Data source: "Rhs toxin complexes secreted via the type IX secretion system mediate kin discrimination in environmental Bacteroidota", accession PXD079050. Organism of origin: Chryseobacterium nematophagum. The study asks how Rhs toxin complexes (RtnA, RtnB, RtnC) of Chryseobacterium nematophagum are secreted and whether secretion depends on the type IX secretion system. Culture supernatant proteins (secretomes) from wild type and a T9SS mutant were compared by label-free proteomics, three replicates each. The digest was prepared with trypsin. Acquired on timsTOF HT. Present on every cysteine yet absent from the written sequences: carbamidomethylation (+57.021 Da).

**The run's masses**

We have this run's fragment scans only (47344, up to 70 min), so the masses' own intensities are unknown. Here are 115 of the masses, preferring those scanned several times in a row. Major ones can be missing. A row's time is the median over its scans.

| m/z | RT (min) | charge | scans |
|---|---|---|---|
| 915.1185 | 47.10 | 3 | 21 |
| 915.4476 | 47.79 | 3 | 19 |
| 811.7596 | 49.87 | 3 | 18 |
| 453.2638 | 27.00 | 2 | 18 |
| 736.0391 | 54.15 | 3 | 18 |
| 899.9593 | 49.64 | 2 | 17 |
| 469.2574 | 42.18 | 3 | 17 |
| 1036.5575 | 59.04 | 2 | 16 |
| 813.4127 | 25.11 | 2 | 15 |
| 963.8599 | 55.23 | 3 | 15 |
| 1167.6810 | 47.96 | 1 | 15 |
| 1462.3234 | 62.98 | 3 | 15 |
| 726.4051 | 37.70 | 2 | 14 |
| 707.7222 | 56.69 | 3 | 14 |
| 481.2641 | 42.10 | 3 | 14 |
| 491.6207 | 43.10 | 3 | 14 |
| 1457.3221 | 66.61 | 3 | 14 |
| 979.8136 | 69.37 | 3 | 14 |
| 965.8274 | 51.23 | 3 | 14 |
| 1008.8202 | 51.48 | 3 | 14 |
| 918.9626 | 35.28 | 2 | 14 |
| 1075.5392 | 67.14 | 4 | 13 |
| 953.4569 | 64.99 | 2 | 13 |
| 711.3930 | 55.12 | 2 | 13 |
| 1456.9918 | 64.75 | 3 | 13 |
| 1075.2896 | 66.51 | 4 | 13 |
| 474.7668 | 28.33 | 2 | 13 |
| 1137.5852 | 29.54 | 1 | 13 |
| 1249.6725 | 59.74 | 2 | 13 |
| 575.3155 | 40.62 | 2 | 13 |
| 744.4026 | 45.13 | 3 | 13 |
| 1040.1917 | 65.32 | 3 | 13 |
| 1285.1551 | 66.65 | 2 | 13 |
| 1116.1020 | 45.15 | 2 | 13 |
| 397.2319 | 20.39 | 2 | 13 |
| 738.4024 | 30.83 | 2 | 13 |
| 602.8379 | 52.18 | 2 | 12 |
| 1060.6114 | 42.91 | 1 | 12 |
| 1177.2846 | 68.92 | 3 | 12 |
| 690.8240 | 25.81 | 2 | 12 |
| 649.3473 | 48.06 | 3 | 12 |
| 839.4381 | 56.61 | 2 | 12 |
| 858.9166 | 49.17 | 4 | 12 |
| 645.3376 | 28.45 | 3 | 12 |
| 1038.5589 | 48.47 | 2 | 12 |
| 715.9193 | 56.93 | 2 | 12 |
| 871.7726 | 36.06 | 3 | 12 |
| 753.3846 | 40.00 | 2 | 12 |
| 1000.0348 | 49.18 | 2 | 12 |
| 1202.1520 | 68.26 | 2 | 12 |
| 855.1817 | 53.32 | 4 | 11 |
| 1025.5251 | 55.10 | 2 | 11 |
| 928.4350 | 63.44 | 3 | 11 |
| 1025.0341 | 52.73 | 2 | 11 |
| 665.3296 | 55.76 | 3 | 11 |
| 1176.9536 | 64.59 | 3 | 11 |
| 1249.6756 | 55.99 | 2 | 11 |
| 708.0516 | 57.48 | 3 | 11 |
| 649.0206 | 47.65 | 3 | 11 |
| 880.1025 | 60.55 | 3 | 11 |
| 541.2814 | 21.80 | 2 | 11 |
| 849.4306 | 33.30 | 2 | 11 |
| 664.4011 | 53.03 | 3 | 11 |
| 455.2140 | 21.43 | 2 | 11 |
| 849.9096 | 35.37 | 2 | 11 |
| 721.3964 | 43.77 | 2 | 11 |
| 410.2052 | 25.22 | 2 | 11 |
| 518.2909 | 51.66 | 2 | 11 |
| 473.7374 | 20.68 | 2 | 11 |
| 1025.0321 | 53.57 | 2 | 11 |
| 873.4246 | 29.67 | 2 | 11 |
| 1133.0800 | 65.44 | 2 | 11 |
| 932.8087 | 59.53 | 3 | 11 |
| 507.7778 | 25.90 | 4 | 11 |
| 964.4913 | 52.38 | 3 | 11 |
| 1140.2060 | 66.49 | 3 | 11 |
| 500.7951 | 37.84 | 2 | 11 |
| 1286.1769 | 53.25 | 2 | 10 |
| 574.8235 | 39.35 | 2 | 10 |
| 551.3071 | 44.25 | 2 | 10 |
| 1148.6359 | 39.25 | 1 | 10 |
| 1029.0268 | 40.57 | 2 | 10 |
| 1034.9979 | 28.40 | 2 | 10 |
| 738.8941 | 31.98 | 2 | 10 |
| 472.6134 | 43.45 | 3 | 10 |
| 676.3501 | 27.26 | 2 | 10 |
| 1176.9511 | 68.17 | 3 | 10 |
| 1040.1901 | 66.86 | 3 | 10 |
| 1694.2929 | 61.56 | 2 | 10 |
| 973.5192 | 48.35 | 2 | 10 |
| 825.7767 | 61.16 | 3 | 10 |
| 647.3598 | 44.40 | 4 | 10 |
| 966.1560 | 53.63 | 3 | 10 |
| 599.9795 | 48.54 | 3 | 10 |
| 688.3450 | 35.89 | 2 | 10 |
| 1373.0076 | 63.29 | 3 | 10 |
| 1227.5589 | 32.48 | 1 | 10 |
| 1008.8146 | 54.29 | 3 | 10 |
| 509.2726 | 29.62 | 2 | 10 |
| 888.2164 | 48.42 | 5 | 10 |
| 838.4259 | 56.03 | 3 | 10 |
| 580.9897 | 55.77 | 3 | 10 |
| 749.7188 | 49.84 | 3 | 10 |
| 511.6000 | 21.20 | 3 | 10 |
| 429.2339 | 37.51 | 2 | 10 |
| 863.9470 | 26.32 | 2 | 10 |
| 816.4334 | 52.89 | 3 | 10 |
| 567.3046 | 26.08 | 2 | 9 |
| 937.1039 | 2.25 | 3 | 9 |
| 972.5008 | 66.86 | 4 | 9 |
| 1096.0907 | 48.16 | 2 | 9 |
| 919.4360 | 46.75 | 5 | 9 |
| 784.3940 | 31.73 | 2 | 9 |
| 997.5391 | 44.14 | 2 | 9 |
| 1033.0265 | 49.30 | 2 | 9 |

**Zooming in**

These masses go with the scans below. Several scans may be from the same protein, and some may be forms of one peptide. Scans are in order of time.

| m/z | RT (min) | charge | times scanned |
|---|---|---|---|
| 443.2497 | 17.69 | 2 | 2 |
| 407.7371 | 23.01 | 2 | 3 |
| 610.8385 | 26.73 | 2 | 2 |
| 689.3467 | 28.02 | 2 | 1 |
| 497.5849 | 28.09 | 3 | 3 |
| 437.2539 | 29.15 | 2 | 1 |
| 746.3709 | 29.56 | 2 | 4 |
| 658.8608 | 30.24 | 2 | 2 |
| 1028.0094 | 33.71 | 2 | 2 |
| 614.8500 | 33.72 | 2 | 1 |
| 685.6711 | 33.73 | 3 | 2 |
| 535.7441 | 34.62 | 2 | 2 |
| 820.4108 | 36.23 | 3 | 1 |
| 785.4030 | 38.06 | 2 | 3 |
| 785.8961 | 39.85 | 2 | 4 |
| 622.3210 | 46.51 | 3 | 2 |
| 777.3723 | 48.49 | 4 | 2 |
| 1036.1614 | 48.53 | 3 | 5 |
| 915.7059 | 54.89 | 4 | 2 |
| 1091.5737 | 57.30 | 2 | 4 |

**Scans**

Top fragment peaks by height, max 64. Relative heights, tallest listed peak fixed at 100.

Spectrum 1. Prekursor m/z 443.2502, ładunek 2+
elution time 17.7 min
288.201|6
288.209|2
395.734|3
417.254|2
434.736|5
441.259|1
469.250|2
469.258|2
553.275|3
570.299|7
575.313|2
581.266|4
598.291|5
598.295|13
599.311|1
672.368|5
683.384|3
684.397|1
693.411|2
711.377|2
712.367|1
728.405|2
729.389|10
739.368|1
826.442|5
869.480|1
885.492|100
Assigned peaks:
| m/z | ion |
|---|---|
| 288.201 | y2 |
| 434.736 | parent-NH3 2+ |
| 441.259 | a5 |
| 469.250 | b5 |
| 570.299 | a6 |
| 575.313 | y5 |
| 581.266 | b6-NH3 |
| 598.295 | b6 |
| 672.368 | y6 |
| 683.384 | a7 |
| 711.377 | b7 |
| 712.367 | y7-NH3 |
| 729.389 | y7 |
| 885.492 | parent |
Proposed peptides:
1) RGPSAQ[+0.9840]LR (0.99)
From: DUF3472 domain-containing protein (D1632_14290, A0A3M7LB49)

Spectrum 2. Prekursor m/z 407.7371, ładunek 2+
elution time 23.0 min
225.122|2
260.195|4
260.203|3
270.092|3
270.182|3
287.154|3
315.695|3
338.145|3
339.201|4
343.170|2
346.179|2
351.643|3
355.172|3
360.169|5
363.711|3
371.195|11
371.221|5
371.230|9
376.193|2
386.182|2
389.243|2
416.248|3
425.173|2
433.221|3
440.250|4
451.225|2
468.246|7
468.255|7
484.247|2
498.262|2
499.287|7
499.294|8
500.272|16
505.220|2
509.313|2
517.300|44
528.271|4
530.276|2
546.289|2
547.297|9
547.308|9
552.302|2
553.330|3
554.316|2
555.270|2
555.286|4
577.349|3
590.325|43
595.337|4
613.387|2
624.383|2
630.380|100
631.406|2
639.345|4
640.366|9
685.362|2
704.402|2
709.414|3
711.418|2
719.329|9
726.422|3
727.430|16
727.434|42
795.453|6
Assigned peaks:
| m/z | ion |
|---|---|
| 260.195 | y2 |
| 270.182 | a3 |
| 315.695 | y5 2+ |
| 339.201 | int. PIQ |
| 371.195 | int. IQE |
| 371.230 | y3-H2O |
| 389.243 | y3 |
| 468.246 | int. PIQE |
| 499.287 | y4-H2O |
| 500.272 | y4-NH3 |
| 517.300 | y4 |
| 555.270 | b5 |
| 630.380 | y5 |
| 709.414 | y6-H2O |
| 727.434 | y6 |
Proposed peptides:
1) SPIQEIK (0.99)
From: DUF3472 domain-containing protein (D1632_14290, A0A3M7LB49)

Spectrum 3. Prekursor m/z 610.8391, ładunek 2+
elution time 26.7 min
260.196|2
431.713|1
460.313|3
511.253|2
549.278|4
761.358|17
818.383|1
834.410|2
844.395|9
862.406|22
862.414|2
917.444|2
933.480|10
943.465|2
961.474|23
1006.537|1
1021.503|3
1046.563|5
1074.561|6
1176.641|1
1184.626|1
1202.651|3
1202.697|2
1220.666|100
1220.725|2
Assigned peaks:
| m/z | ion |
|---|---|
| 260.196 | y2 |
| 460.313 | y4 |
| 549.278 | b5 |
| 761.358 | b7 |
| 834.410 | a8 |
| 844.395 | b8-H2O |
| 862.406 | b8 |
| 933.480 | a9 |
| 943.465 | b9-H2O |
| 961.474 | b9 |
| 1046.563 | a10 |
| 1074.561 | b10 |
| 1220.666 | parent |
Proposed peptides:
1) GRFTSPDTVIK (0.99)
From: DUF3472 domain-containing protein (D1632_14290, A0A3M7LB49)

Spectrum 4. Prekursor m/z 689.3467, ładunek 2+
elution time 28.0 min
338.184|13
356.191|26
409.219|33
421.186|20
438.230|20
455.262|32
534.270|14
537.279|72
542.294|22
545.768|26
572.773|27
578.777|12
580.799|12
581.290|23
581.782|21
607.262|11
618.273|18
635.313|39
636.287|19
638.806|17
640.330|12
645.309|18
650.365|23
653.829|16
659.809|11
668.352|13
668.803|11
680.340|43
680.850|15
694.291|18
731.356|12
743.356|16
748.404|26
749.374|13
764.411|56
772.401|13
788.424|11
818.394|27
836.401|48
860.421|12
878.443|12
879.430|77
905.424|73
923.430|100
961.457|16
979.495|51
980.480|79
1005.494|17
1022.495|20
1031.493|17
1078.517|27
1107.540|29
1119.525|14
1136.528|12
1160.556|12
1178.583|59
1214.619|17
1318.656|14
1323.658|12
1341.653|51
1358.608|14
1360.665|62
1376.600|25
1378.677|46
Assigned peaks:
| m/z | ion |
|---|---|
| 338.184 | b4-H2O |
| 356.191 | b4 |
| 438.230 | b5-NH3 |
| 455.262 | b5 |
| 542.294 | b6 |
| 618.273 | y6-H2O |
| 636.287 | y6 |
| 645.309 | y13-NH3 2+ |
| 653.829 | y13 2+ |
| 680.340 | parent-H2O 2+ |
| 731.356 | y7-H2O |
| 749.374 | y7 |
| 818.394 | y8-H2O |
| 836.401 | y8 |
| 905.424 | y9-H2O |
| 923.430 | y9 |
| 1022.495 | y10 |
| 1119.525 | y11-NH3 |
| 1136.528 | y11 |
Proposed peptides:
1) AGLNVSSISADDTK (0.90)
From: PorT family protein (D1632_11095, A0A3M7LBI4)
Probably mixed in: SLAQTNNIQAYR (2+, m/z 689.85): y3 409.219, y4 537.279, y5 650.365, y6 764.411, y8 979.495

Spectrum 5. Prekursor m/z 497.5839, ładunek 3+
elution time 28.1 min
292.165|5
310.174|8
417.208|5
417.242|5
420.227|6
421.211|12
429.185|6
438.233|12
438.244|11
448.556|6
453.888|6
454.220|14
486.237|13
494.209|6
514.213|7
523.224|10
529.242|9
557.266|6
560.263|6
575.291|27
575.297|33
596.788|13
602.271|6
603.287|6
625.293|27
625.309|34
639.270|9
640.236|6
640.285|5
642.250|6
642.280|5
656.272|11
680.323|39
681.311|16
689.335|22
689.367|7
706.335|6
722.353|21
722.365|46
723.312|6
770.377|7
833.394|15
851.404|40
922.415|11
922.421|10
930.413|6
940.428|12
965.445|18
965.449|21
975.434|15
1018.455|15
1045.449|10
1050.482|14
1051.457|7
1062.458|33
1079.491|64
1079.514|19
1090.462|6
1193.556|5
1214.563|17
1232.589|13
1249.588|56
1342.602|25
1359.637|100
Assigned peaks:
| m/z | ion |
|---|---|
| 292.165 | y2-H2O |
| 310.174 | y2 |
| 417.208 | y6-H2O 2+ |
| 420.227 | y3-H2O |
| 421.211 | y3-NH3 |
| 429.185 | int. HQY |
| 438.233 | y3 |
| 575.291 | y4 |
| 596.788 | y9 2+ |
| 625.309 | y10 2+ |
| 680.323 | y11-H2O 2+ |
| 689.335 | y11 2+ |
| 722.365 | y5 |
| 833.394 | y6-H2O |
| 851.404 | y6 |
| 965.449 | y7 |
| 1062.458 | y8-NH3 |
| 1079.491 | y8 |
| 1232.589 | y10-NH3 |
| 1249.588 | y10 |
| 1359.637 | y11-H2O |
Proposed peptides:
1) IQGLNNEFHQYK (0.99)
From: DUF3472 domain-containing protein (D1632_14290, A0A3M7LB49)

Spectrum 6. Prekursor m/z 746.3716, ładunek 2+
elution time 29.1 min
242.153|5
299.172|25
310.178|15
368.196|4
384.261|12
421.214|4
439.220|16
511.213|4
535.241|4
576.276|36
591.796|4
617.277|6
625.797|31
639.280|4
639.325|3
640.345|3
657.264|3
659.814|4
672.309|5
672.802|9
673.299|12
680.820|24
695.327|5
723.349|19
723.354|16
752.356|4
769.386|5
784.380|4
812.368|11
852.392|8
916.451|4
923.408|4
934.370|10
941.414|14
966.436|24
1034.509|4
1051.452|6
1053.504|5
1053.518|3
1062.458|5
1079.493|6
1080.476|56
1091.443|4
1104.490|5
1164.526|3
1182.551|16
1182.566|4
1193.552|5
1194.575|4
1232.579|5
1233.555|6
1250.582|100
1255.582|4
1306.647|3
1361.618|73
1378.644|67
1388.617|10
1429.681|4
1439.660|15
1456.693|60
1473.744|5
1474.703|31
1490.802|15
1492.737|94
Compared with scan 5, the neutral mass is about 1.00 Da heavier. Shared peaks include that scan's y2. Shifted by that mass: scan 5's y4 to 576.276, y5 to 723.349, y6 to 852.392, y7 to 966.436, y8 to 1080.476.
Assigned peaks:
| m/z | ion |
|---|---|
| 242.153 | b2 |
| 299.172 | b3 |
| 310.178 | y2 |
| 439.220 | y3 |
| 576.276 | y4 |
| 617.277 | y10-NH3 2+ |
| 625.797 | y10 2+ |
| 640.345 | b6 |
| 680.820 | y11-H2O 2+ |
| 723.349 | y5 |
| 752.356 | b7-NH3 |
| 769.386 | b7 |
| 852.392 | y6 |
| 916.451 | b8 |
| 966.436 | y7 |
| 1053.518 | b9 |
| 1062.458 | y8-H2O |
| 1080.476 | y8 |
| 1164.526 | b10-H2O |
| 1182.551 | b10 |
| 1193.552 | y9 |
| 1232.579 | y10-H2O |
| 1233.555 | y10-NH3 |
| 1250.582 | y10 |
| 1361.618 | y11-NH3 |
| 1378.644 | y11 |
Proposed peptides:
1) IQGLNNEFHQ[+0.9840]YK (0.99)
From: DUF3472 domain-containing protein (D1632_14290, A0A3M7LB49)

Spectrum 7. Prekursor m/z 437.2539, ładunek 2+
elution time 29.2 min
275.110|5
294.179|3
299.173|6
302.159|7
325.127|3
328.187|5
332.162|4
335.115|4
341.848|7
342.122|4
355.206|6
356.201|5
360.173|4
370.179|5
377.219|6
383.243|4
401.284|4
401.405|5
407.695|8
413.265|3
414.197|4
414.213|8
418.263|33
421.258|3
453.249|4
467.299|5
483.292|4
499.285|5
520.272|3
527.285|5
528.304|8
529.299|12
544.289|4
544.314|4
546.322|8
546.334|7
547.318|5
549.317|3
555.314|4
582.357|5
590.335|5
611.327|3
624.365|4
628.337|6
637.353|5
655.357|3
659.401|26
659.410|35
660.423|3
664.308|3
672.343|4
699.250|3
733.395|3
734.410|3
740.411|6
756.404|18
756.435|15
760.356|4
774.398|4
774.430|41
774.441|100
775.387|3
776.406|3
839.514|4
Assigned peaks:
| m/z | ion |
|---|---|
| 299.173 | int. LQG |
| 328.187 | b3 |
| 414.197 | int. DLQG |
| 418.263 | y4 |
| 528.304 | y5-H2O |
| 529.299 | y5-NH3 |
| 546.322 | y5 |
| 659.410 | y6 |
| 774.430 | y7 |
Proposed peptides:
1) VDLQGITK (0.70)
2) VDLQGLTK (0.25)
From: DUF3472 domain-containing protein (D1632_14290, A0A3M7LB49)

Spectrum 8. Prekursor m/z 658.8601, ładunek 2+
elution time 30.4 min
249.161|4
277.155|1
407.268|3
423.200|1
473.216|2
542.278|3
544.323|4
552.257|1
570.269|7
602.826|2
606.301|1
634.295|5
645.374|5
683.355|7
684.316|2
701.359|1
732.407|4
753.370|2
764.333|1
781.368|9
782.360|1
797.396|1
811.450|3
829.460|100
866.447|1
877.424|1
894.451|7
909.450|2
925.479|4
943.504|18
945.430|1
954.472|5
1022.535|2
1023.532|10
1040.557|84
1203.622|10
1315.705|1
Assigned peaks:
| m/z | ion |
|---|---|
| 249.161 | a2 |
| 277.155 | b2 |
| 407.268 | y3 |
| 423.200 | int. PSTH |
| 473.216 | int. STHF |
| 544.323 | y4 |
| 570.269 | int. PSTHF |
| 634.295 | int. PNPSTH |
| 645.374 | y5 |
| 683.355 | int. PSTHFI |
| 732.407 | y6 |
| 811.450 | y7-H2O |
| 829.460 | y7 |
| 943.504 | y8 |
| 1023.532 | y9-NH3 |
| 1040.557 | y9 |
| 1203.622 | y10 |
Proposed peptides:
1) LYPNPSTHFIK (0.99)
From: DUF3472 domain-containing protein (D1632_14290, A0A3M7LB49)

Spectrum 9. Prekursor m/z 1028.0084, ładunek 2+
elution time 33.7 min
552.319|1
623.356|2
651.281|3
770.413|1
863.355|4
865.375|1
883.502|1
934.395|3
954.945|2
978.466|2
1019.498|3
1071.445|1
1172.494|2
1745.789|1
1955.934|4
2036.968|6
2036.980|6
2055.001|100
Assigned peaks:
| m/z | ion |
|---|---|
| 552.319 | b6 |
| 623.356 | b7 |
| 651.281 | y5 |
| 770.413 | b8 |
| 863.355 | y7 |
| 883.502 | b9 |
| 934.395 | y8 |
| 954.945 | b18 2+ |
| 978.466 | y18 2+ |
| 1019.498 | parent-NH3 2+ |
| 1071.445 | y9 |
| 1172.494 | y10 |
| 1745.789 | y16 |
| 1955.934 | y18 |
| 2055.001 | parent |
Proposed peptides:
1) VPLAGNAFITHAPDNCTEK (0.99)
From: DUF3472 domain-containing protein (D1632_14290, A0A3M7LB49)

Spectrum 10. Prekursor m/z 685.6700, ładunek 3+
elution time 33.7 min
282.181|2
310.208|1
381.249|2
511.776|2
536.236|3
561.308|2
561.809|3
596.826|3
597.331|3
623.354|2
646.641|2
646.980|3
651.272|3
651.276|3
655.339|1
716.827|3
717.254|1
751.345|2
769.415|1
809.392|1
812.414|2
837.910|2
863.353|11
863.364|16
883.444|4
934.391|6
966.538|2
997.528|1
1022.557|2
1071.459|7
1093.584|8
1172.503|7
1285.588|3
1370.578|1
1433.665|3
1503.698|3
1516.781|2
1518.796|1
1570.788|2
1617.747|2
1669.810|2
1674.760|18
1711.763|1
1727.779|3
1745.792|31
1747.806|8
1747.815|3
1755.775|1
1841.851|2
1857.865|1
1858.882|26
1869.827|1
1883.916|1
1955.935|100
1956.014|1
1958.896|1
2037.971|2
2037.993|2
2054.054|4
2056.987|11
The same neutral mass as scan 9, in a different charge state and at about the same time. The peaks in common include that scan's b7, y5, y7, y8, y9, y10, y16 and y18.
Assigned peaks:
| m/z | ion |
|---|---|
| 282.181 | int. PLA |
| 310.208 | b3 |
| 381.249 | b4 |
| 536.236 | y9 2+ |
| 561.308 | b11 2+ |
| 561.809 | b11 2+ iso1 |
| 596.826 | b12 2+ |
| 597.331 | b12 2+ iso1 |
| 623.354 | b7 |
| 651.276 | y5 |
| 716.827 | y12 2+ |
| 717.254 | int. PDNCTE |
| 863.353 | y7 |
| 934.391 | y8 |
| 966.538 | b10-H2O |
| 1071.459 | y9 |
| 1172.503 | y10 |
| 1285.588 | y11 |
| 1503.698 | y13 |
| 1518.796 | b15 |
| 1617.747 | y14 |
| 1674.760 | y15 |
| 1727.779 | y16-H2O |
| 1745.792 | y16 |
| 1841.851 | y17-NH3 |
| 1858.882 | y17 |
| 1955.935 | y18 |
Proposed peptides:
1) VPLAGNAFITHAPDNCTEK (0.99)
From: DUF3472 domain-containing protein (D1632_14290, A0A3M7LB49)

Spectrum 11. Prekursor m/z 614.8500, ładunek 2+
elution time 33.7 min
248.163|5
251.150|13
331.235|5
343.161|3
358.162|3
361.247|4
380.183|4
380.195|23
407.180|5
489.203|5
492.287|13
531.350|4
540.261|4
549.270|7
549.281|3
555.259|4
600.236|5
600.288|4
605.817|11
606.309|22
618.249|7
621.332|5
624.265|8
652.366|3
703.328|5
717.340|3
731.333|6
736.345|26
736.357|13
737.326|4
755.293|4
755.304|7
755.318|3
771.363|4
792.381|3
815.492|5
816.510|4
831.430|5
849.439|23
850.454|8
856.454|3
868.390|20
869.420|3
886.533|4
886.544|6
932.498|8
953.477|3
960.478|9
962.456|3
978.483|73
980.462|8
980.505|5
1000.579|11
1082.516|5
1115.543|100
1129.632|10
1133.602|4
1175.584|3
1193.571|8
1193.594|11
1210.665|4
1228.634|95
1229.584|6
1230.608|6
Assigned peaks:
| m/z | ion |
|---|---|
| 331.235 | y3 |
| 343.161 | b3 |
| 492.287 | y10-NH3 2+ |
| 531.350 | y5 |
| 815.492 | y8 |
| 886.533 | y9 |
| 1000.579 | y10 |
| 1129.632 | y11 |
Proposed peptides:
1) VENAGNLSIAIK (0.90)
From: DUF3472 domain-containing protein (D1632_14290, A0A3M7LB49)

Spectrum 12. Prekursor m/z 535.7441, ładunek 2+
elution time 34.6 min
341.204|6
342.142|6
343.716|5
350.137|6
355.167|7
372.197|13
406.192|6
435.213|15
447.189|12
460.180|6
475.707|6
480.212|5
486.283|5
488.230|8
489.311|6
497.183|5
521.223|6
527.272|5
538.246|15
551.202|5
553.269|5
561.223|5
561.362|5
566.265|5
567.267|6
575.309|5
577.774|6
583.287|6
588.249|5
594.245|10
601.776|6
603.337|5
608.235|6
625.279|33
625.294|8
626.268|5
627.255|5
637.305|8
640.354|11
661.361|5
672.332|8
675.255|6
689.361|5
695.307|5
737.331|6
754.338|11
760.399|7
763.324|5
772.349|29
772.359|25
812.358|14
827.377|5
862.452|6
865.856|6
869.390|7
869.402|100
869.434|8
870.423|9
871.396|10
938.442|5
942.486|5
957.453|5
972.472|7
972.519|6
Assigned peaks:
| m/z | ion |
|---|---|
| 350.137 | int. FSD |
| 406.192 | y3-NH3 |
| 435.213 | y7 2+ |
| 447.189 | int. PFSD |
| 521.223 | y4-NH3 |
| 538.246 | y4 |
| 625.279 | y5 |
| 754.338 | y6-H2O |
| 772.349 | y6 |
| 869.402 | y7 |
Proposed peptides:
1) SNPFSDFEK (0.99)
From: DUF3472 domain-containing protein (D1632_14290, A0A3M7LB49)

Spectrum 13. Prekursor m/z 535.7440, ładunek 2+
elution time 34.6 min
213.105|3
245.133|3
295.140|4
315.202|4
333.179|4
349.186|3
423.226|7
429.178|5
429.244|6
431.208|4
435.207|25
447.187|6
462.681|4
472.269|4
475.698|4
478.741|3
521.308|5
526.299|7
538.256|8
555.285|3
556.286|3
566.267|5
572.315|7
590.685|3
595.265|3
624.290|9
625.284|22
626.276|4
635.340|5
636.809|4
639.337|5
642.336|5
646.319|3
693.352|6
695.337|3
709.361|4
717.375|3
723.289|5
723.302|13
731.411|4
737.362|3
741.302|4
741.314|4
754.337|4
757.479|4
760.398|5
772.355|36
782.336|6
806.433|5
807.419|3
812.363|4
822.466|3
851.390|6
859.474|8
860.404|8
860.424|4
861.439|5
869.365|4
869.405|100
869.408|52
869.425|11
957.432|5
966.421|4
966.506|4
Same precursor as scan 12 and at about the same time. The peaks in common include that scan's y4, y5, y6, y7 and y7 2+.
Assigned peaks:
| m/z | ion |
|---|---|
| 423.226 | y3 |
| 429.178 | b4-NH3 |
| 435.207 | y7 2+ |
| 447.187 | int. PFSD |
| 538.256 | y4 |
| 625.284 | y5 |
| 723.302 | int. PFSDFE |
| 754.337 | y6-H2O |
| 772.355 | y6 |
| 851.390 | y7-H2O |
| 869.405 | y7 |
| 966.421 | y8-NH3 |
Proposed peptides:
1) SNPFSDFEK (0.99)
From: DUF3472 domain-containing protein (D1632_14290, A0A3M7LB49)

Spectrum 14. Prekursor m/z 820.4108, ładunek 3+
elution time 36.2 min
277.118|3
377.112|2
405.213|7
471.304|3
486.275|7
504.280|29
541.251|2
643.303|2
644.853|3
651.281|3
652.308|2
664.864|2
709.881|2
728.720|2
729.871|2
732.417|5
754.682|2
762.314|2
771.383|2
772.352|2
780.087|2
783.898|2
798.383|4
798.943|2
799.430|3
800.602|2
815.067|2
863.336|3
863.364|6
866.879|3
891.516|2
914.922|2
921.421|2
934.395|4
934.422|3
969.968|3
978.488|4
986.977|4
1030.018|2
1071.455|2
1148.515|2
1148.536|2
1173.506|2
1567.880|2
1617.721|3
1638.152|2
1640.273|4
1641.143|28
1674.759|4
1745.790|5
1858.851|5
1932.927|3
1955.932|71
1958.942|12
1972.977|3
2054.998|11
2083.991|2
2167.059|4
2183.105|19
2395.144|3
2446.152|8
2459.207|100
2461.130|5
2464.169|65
Against scan 9, the neutral mass is about 404.21 Da heavier. Shared peaks include scan 9's y5, y7, y8, y9, y16 and y18.
Assigned peaks:
| m/z | ion |
|---|---|
| 277.118 | b2 |
| 405.213 | b3 |
| 486.275 | b4-H2O |
| 504.280 | b4 |
| 643.303 | y11 2+ |
| 651.281 | y5 |
| 771.383 | y21 3+ |
| 798.943 | b15 2+ |
| 863.364 | y7 |
| 921.421 | y17-NH3 2+ |
| 934.395 | y8 |
| 969.968 | y18-NH3 2+ |
| 1071.455 | y9 |
| 1148.536 | b21-NH3 2+ |
| 1617.721 | y14 |
| 1674.759 | y15 |
| 1745.790 | y16 |
| 1858.851 | y17 |
| 1955.932 | y18 |
| 2054.998 | y19 |
| 2167.059 | b20-NH3 |
| 2183.105 | y20 |
| 2459.207 | parent |
Proposed peptides:
1) FEKVPLAGNAFITHAPDNCTEK (0.99)
From: DUF3472 domain-containing protein (D1632_14290, A0A3M7LB49)

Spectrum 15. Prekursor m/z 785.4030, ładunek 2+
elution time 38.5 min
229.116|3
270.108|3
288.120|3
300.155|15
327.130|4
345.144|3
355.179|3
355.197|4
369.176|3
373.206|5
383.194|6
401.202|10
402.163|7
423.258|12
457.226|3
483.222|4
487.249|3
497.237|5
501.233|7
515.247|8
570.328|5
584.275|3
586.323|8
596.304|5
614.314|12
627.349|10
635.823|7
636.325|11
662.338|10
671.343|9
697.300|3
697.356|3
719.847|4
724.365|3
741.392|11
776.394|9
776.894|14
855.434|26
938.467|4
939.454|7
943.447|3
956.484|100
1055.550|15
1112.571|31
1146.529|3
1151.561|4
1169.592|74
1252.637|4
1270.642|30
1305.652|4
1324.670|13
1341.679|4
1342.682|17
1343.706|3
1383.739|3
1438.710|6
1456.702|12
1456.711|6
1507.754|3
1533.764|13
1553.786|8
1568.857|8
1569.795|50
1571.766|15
Assigned peaks:
| m/z | ion |
|---|---|
| 229.116 | b2 |
| 270.108 | int. DAT-H2O |
| 288.120 | int. DAT |
| 300.155 | b3 |
| 373.206 | a4 |
| 383.194 | b4-H2O |
| 401.202 | b4 |
| 423.258 | y3 |
| 487.249 | a6 |
| 497.237 | b6-H2O |
| 515.247 | b6 |
| 570.328 | y4 |
| 586.323 | a7 |
| 596.304 | b7-H2O |
| 614.314 | b7 |
| 627.349 | y5 |
| 635.823 | y12 2+ |
| 636.325 | y12 2+ iso1 |
| 662.338 | y13-H2O 2+ |
| 671.343 | y13 2+ |
| 697.356 | b8-H2O |
| 719.847 | y14-H2O 2+ |
| 724.365 | y6-NH3 |
| 741.392 | y6 |
| 776.394 | parent-H2O 2+ |
| 776.894 | parent-H2O 2+ iso1 |
| 855.434 | y7 |
| 938.467 | y8-H2O |
| 939.454 | y8-NH3 |
| 943.447 | b10 |
| 956.484 | y8 |
| 1055.550 | y9 |
| 1112.571 | y10 |
| 1169.592 | y11 |
| 1252.637 | y12-H2O |
| 1270.642 | y12 |
| 1341.679 | y13 |
| 1456.711 | y14 |
| 1569.795 | parent |
Proposed peptides:
1) IDATGGVTNNGFYLK (0.99)
From: DUF3472 domain-containing protein (D1632_14290, A0A3M7LB49)

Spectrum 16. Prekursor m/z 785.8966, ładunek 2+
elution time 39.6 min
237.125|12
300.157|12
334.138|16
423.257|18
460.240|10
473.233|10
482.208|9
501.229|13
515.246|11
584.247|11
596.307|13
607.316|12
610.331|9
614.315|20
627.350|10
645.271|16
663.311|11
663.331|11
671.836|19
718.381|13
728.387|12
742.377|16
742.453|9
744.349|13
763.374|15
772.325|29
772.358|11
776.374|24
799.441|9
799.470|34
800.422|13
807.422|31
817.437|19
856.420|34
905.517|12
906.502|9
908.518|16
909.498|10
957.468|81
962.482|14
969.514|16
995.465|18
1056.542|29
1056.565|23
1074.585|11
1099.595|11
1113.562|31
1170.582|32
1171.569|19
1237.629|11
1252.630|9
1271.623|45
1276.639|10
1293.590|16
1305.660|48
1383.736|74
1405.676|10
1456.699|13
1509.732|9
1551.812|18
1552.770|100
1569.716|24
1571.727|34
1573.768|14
Compared with scan 15, this peptide measures about 0.99 Da heavier. The peaks in common include scan 15's b3, b6, b7, y3 and y5. Moved by the same mass: scan 15's y6 to 742.377, y7 to 856.420, y8 to 957.468, y9 to 1056.542, y10 to 1113.562.
Assigned peaks:
| m/z | ion |
|---|---|
| 300.157 | b3 |
| 423.257 | y3 |
| 515.246 | b6 |
| 596.307 | b7-H2O |
| 614.315 | b7 |
| 627.350 | y5 |
| 671.836 | y13 2+ |
| 742.377 | y6 |
| 856.420 | y7 |
| 957.468 | y8 |
| 1056.542 | y9 |
| 1113.562 | y10 |
| 1170.582 | y11 |
| 1271.623 | y12 |
Proposed peptides:
1) IDATGGVTNN[+0.9840]GFYLK (0.98)
From: DUF3472 domain-containing protein (D1632_14290, A0A3M7LB49)

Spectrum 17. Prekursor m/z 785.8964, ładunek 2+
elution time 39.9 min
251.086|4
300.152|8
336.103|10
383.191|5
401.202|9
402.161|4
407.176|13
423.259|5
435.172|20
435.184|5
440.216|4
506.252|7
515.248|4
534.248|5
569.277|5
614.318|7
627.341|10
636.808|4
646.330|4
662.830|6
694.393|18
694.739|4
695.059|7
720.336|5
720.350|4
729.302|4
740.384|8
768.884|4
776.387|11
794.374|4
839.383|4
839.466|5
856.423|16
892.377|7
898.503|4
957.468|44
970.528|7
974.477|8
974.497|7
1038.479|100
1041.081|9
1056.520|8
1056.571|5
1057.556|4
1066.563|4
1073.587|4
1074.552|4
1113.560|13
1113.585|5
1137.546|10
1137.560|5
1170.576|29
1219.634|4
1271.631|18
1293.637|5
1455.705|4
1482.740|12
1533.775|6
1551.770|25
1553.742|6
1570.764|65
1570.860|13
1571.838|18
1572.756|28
Same precursor as scan 16 and at about the same time. The peaks in common include that scan's y3, y5, y7, y8, y9, y10, y11 and y12.
Assigned peaks:
| m/z | ion |
|---|---|
| 300.152 | b3 |
| 383.191 | b4-H2O |
| 401.202 | b4 |
| 423.259 | y3 |
| 440.216 | b5-H2O |
| 515.248 | b6 |
| 614.318 | b7 |
| 627.341 | y5 |
| 662.830 | y13-H2O 2+ |
| 720.350 | y14-H2O 2+ |
| 839.383 | y7-NH3 |
| 856.423 | y7 |
| 957.468 | y8 |
| 1056.520 | y9 |
| 1113.560 | y10 |
| 1170.576 | y11 |
| 1271.631 | y12 |
| 1570.764 | parent |
Proposed peptides:
1) IDATGGVTNN[+0.9840]GFYLK (0.90)
2) IDATGGVTN[+0.9840]NGFYLK (0.10)
From: DUF3472 domain-containing protein (D1632_14290, A0A3M7LB49)

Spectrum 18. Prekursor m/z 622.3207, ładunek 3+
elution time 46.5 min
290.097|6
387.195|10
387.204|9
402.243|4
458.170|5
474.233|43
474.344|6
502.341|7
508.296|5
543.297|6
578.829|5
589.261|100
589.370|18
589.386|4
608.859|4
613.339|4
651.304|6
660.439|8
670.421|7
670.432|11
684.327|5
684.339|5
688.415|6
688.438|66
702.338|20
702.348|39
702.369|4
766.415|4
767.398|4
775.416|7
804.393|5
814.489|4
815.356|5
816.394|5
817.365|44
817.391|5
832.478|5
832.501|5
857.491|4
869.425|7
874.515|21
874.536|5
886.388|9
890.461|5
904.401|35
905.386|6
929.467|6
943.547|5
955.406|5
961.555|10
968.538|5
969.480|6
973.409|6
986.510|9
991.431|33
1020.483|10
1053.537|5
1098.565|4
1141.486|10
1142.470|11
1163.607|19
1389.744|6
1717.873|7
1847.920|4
Assigned peaks:
| m/z | ion |
|---|---|
| 290.097 | int. SSD |
| 387.195 | y3 |
| 474.233 | y4 |
| 474.344 | a4 |
| 502.341 | b4 |
| 589.261 | y5 |
| 589.370 | b5 |
| 660.439 | a6 |
| 670.432 | b6-H2O |
| 684.327 | y6-H2O |
| 688.438 | b6 |
| 702.338 | y6 |
| 817.365 | y7 |
| 857.491 | b7-NH3 |
| 874.515 | b7 |
| 886.388 | y8-H2O |
| 904.401 | y8 |
| 943.547 | b8-H2O |
| 961.555 | b8 |
| 973.409 | y9-H2O |
| 991.431 | y9 |
| 1163.607 | b10 |
Proposed peptides:
1) KILFSVWSSDLDSPDR (0.99)
From: DUF3472 domain-containing protein (D1632_14290, A0A3M7LB49)

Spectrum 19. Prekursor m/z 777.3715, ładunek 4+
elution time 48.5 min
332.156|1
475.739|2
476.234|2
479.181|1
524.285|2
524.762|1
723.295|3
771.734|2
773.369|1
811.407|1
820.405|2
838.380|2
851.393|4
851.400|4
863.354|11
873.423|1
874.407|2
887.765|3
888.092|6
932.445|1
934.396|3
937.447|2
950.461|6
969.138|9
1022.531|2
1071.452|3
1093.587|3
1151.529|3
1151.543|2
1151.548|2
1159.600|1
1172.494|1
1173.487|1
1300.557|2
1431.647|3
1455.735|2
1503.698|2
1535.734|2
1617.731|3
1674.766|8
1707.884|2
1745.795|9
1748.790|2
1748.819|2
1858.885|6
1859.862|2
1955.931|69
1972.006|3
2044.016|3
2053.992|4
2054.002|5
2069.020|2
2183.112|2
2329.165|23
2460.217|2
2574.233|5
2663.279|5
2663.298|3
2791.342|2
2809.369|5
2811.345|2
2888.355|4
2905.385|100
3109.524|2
Relative to scan 14, the neutral mass is about 647.25 Da heavier. Recurring here: scan 14's y8, y9, y14, y15, y16, y17, y18 and y20. Shifted by that mass: that scan's b4 to 1151.543 (b10 here).
Assigned peaks:
| m/z | ion |
|---|---|
| 479.181 | int. SDFE |
| 524.285 | int. PLAGNA |
| 723.295 | int. PFSDFE |
| 820.405 | y22 3+ |
| 863.354 | y7 |
| 887.765 | y24 3+ |
| 888.092 | y24 3+ iso1 |
| 934.396 | y8 |
| 969.138 | y26 3+ |
| 1071.452 | y9 |
| 1151.543 | b10 |
| 1172.494 | y10 |
| 1173.487 | y10 iso1 |
| 1503.698 | y13 |
| 1617.731 | y14 |
| 1674.766 | y15 |
| 1745.795 | y16 |
| 1858.885 | y17 |
| 1955.931 | y18 |
| 2183.112 | y20 |
| 2574.233 | y23 |
| 2791.342 | y25-NH3 |
| 2888.355 | y26-NH3 |
| 2905.385 | y26 |
Proposed peptides:
1) SNPFSDFEKVPLAGNAFITHAPDNCTEK (0.99)
From: DUF3472 domain-containing protein (D1632_14290, A0A3M7LB49)

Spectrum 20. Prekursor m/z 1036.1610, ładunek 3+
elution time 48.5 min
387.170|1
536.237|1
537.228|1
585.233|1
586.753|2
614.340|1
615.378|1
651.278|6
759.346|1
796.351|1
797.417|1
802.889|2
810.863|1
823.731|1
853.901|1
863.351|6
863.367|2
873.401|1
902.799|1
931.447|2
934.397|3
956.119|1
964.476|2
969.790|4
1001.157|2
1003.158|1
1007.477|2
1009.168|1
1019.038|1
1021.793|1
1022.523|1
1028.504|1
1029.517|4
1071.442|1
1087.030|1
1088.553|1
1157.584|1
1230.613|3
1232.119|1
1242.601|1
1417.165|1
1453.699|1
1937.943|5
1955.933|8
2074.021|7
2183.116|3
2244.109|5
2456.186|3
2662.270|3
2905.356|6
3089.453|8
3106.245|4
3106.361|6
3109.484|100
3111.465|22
Same neutral mass as scan 19, in a different charge state and at about the same time. The peaks in common include that scan's y7, y8, y9, y18, y20 and y26.
Assigned peaks:
| m/z | ion |
|---|---|
| 536.237 | y9 2+ |
| 537.228 | y4 |
| 586.753 | y10 2+ |
| 651.278 | y5 |
| 863.351 | y7 |
| 873.401 | y16 2+ |
| 934.397 | y8 |
| 1071.442 | y9 |
| 1087.030 | b20 2+ |
| 1937.943 | y18-H2O |
| 1955.933 | y18 |
| 2183.116 | y20 |
| 2244.109 | b21 |
| 2456.186 | b23 |
| 2905.356 | y26 |
Proposed peptides:
1) SNPFSDFEKVPLAGNAFITHAPDNCTEK (0.90)
From: DUF3472 domain-containing protein (D1632_14290, A0A3M7LB49)

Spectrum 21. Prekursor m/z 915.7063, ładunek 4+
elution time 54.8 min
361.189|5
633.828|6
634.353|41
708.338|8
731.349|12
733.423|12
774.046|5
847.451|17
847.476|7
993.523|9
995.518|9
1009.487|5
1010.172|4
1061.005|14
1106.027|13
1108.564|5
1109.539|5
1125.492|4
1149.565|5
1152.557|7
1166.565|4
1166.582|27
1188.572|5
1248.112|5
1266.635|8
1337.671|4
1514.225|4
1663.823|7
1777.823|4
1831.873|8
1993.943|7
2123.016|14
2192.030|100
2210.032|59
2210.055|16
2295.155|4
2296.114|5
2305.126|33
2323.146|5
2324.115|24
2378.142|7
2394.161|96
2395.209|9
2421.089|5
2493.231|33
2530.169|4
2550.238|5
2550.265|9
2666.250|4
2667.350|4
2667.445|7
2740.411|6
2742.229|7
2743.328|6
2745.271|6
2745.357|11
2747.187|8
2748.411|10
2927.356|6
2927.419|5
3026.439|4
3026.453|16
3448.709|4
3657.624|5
Assigned peaks:
| m/z | ion |
|---|---|
| 633.828 | y12 2+ |
| 634.353 | y6 |
| 708.338 | b20 3+ |
| 731.349 | b14 2+ |
| 733.423 | y7 |
| 995.518 | y9 |
| 1009.487 | b29 3+ |
| 1149.565 | y11-H2O |
| 1188.572 | b23-H2O 2+ |
| 1266.635 | y12 |
| 1337.671 | y13 |
| 1993.943 | b19 |
| 2123.016 | b20 |
| 2192.030 | b21-H2O |
| 2210.055 | b21 |
| 2305.126 | b22-H2O |
| 2323.146 | b22 |
| 2394.161 | b23 |
| 2493.231 | b24 |
| 2550.265 | b25 |
| 2927.356 | b28 |
| 3026.453 | b29 |
Proposed peptides:
1) VTVNGVSQEVSHSHASNFLESIAVGDFN[+0.9840]VPAGYVK (0.40)
From: DUF3472 domain-containing protein (D1632_14290, A0A3M7LB49), if the peptide is right

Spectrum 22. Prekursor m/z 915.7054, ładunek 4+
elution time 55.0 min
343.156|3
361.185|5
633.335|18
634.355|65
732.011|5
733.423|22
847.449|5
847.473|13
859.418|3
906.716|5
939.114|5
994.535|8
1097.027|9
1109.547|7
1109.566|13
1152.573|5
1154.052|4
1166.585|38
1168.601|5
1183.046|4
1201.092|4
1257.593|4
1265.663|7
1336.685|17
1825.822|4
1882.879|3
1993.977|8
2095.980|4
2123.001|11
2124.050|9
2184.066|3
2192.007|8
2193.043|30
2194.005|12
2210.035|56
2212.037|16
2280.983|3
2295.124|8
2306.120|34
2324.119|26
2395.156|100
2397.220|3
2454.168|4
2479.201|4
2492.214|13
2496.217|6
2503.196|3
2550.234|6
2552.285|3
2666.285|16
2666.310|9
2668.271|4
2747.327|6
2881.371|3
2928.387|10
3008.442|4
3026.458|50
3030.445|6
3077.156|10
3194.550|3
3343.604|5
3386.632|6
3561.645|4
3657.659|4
Assigned peaks:
| m/z | ion |
|---|---|
| 361.185 | int. FNV |
| 633.335 | y12 2+ |
| 634.355 | y6 |
| 733.423 | y7 |
| 847.473 | y8 |
| 994.535 | y9 |
| 1097.027 | b21-H2O 2+ |
| 1109.566 | y10 |
| 1154.052 | b22-NH3 2+ |
| 1166.585 | y11 |
| 1265.663 | y12 |
| 1336.685 | y13 |
| 2193.043 | b21-H2O |
| 2194.005 | b21-NH3 |
| 2306.120 | b22-H2O |
| 2324.119 | b22 |
| 2395.156 | b23 |
| 2666.285 | b26 |
| 3008.442 | b29-H2O |
| 3026.458 | b29 |
| 3194.550 | b31 |
| 3343.604 | y32-NH3 |
Proposed peptides:
1) VTVN[+0.9840]GVSQEVSHSHASNFLESIAVGDFNVPAGYVK (0.40)
2) VTVNGVSQEVSHSHASN[+0.9840]FLESIAVGDFNVPAGYVK (0.15)
3) VTVNGVSQ[+0.9840]EVSHSHASNFLESIAVGDFNVPAGYVK (0.10)
4) VTVNGVSQEVSHSHASNFLESIAVGDFNVPAGYVK as its M+1 isotope (0.05)
From: DUF3472 domain-containing protein (D1632_14290, A0A3M7LB49), if the peptide is right

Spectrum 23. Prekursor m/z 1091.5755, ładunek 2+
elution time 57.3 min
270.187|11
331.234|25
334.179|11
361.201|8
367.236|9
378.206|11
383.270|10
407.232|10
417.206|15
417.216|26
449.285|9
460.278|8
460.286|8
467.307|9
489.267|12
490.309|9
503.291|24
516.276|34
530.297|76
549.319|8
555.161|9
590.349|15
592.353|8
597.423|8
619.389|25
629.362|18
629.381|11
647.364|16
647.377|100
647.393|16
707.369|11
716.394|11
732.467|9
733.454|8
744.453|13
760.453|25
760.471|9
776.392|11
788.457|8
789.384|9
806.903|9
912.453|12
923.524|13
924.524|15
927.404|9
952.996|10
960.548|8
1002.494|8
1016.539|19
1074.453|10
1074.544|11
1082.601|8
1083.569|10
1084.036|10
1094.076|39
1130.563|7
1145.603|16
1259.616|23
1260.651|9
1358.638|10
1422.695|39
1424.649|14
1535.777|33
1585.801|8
Assigned peaks:
| m/z | ion |
|---|---|
| 331.234 | y3 |
| 334.179 | b3 |
| 378.206 | int. IYT |
| 417.216 | b4-H2O |
| 460.278 | y4 |
| 530.297 | b5-H2O |
| 629.362 | b6-H2O |
| 647.377 | b6 |
| 732.467 | a7 |
| 760.453 | b7 |
| 788.457 | y7 |
| 923.524 | b8 |
| 924.524 | b8 iso1 |
| 1016.539 | y9 |
| 1259.616 | y11 |
| 1422.695 | y12 |
| 1535.777 | y13 |
Proposed peptides:
1) GIYTIVLYDQNNTNIEALK (0.90)
From: DUF3472 domain-containing protein (D1632_14290, A0A3M7LB49)

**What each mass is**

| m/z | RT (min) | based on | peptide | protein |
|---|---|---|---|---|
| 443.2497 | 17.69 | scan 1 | RGPSAQ[+0.9840]LR | DUF3472 domain-containing protein (A0A3M7LB49) |
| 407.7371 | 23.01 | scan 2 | SPIQEIK | DUF3472 domain-containing protein (A0A3M7LB49) |
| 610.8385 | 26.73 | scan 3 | GRFTSPDTVIK | DUF3472 domain-containing protein (A0A3M7LB49) |
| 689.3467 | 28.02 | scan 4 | AGLNVSSISADDTK | PorT family protein (A0A3M7LBI4) |
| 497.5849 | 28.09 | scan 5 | IQGLNNEFHQYK | DUF3472 domain-containing protein (A0A3M7LB49) |
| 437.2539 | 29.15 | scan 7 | VDLQGITK (I or L uncertain) | DUF3472 domain-containing protein (A0A3M7LB49) |
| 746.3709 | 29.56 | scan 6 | IQGLNNEFHQ[+0.9840]YK | DUF3472 domain-containing protein (A0A3M7LB49) |
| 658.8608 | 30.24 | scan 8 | LYPNPSTHFIK | DUF3472 domain-containing protein (A0A3M7LB49) |
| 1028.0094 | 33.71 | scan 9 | VPLAGNAFITHAPDNCTEK | DUF3472 domain-containing protein (A0A3M7LB49) |
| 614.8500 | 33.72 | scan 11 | VENAGNLSIAIK | DUF3472 domain-containing protein (A0A3M7LB49) |
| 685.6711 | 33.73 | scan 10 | VPLAGNAFITHAPDNCTEK | DUF3472 domain-containing protein (A0A3M7LB49) |
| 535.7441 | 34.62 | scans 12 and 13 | SNPFSDFEK | DUF3472 domain-containing protein (A0A3M7LB49) |
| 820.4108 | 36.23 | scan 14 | FEKVPLAGNAFITHAPDNCTEK | DUF3472 domain-containing protein (A0A3M7LB49) |
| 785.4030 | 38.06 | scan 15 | IDATGGVTNNGFYLK | DUF3472 domain-containing protein (A0A3M7LB49) |
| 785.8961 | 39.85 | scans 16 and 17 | IDATGGVTNN[+0.9840]GFYLK | DUF3472 domain-containing protein (A0A3M7LB49) |
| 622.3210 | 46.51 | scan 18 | KILFSVWSSDLDSPDR | DUF3472 domain-containing protein (A0A3M7LB49) |
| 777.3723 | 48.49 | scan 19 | SNPFSDFEKVPLAGNAFITHAPDNCTEK | DUF3472 domain-containing protein (A0A3M7LB49) |
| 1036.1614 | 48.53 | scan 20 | SNPFSDFEKVPLAGNAFITHAPDNCTEK | DUF3472 domain-containing protein (A0A3M7LB49) |
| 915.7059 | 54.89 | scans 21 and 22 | VTVN[+0.9840]GVSQEVSHSHASNFLESIAVGDFNVPAGYVK (only a guess) | DUF3472 domain-containing protein (A0A3M7LB49), if the peptide is right |
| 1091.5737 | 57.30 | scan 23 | GIYTIVLYDQNNTNIEALK | DUF3472 domain-containing protein (A0A3M7LB49) |

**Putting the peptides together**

- Scans 1, 2, 3, 5, 6, 7, 8, 9, 10, 11, 12, 13, 14, 15, 16, 17, 18, 19, 20 and 23: 14 peptides of DUF3472 domain-containing protein (D1632_14290, A0A3M7LB49). These scans cover residues 56-83, 105-127, 163-170, 206-213, 263-278, 418-432, 473-502 and 531-549 of its 553 residues. Scans 21 and 22 may belong here too.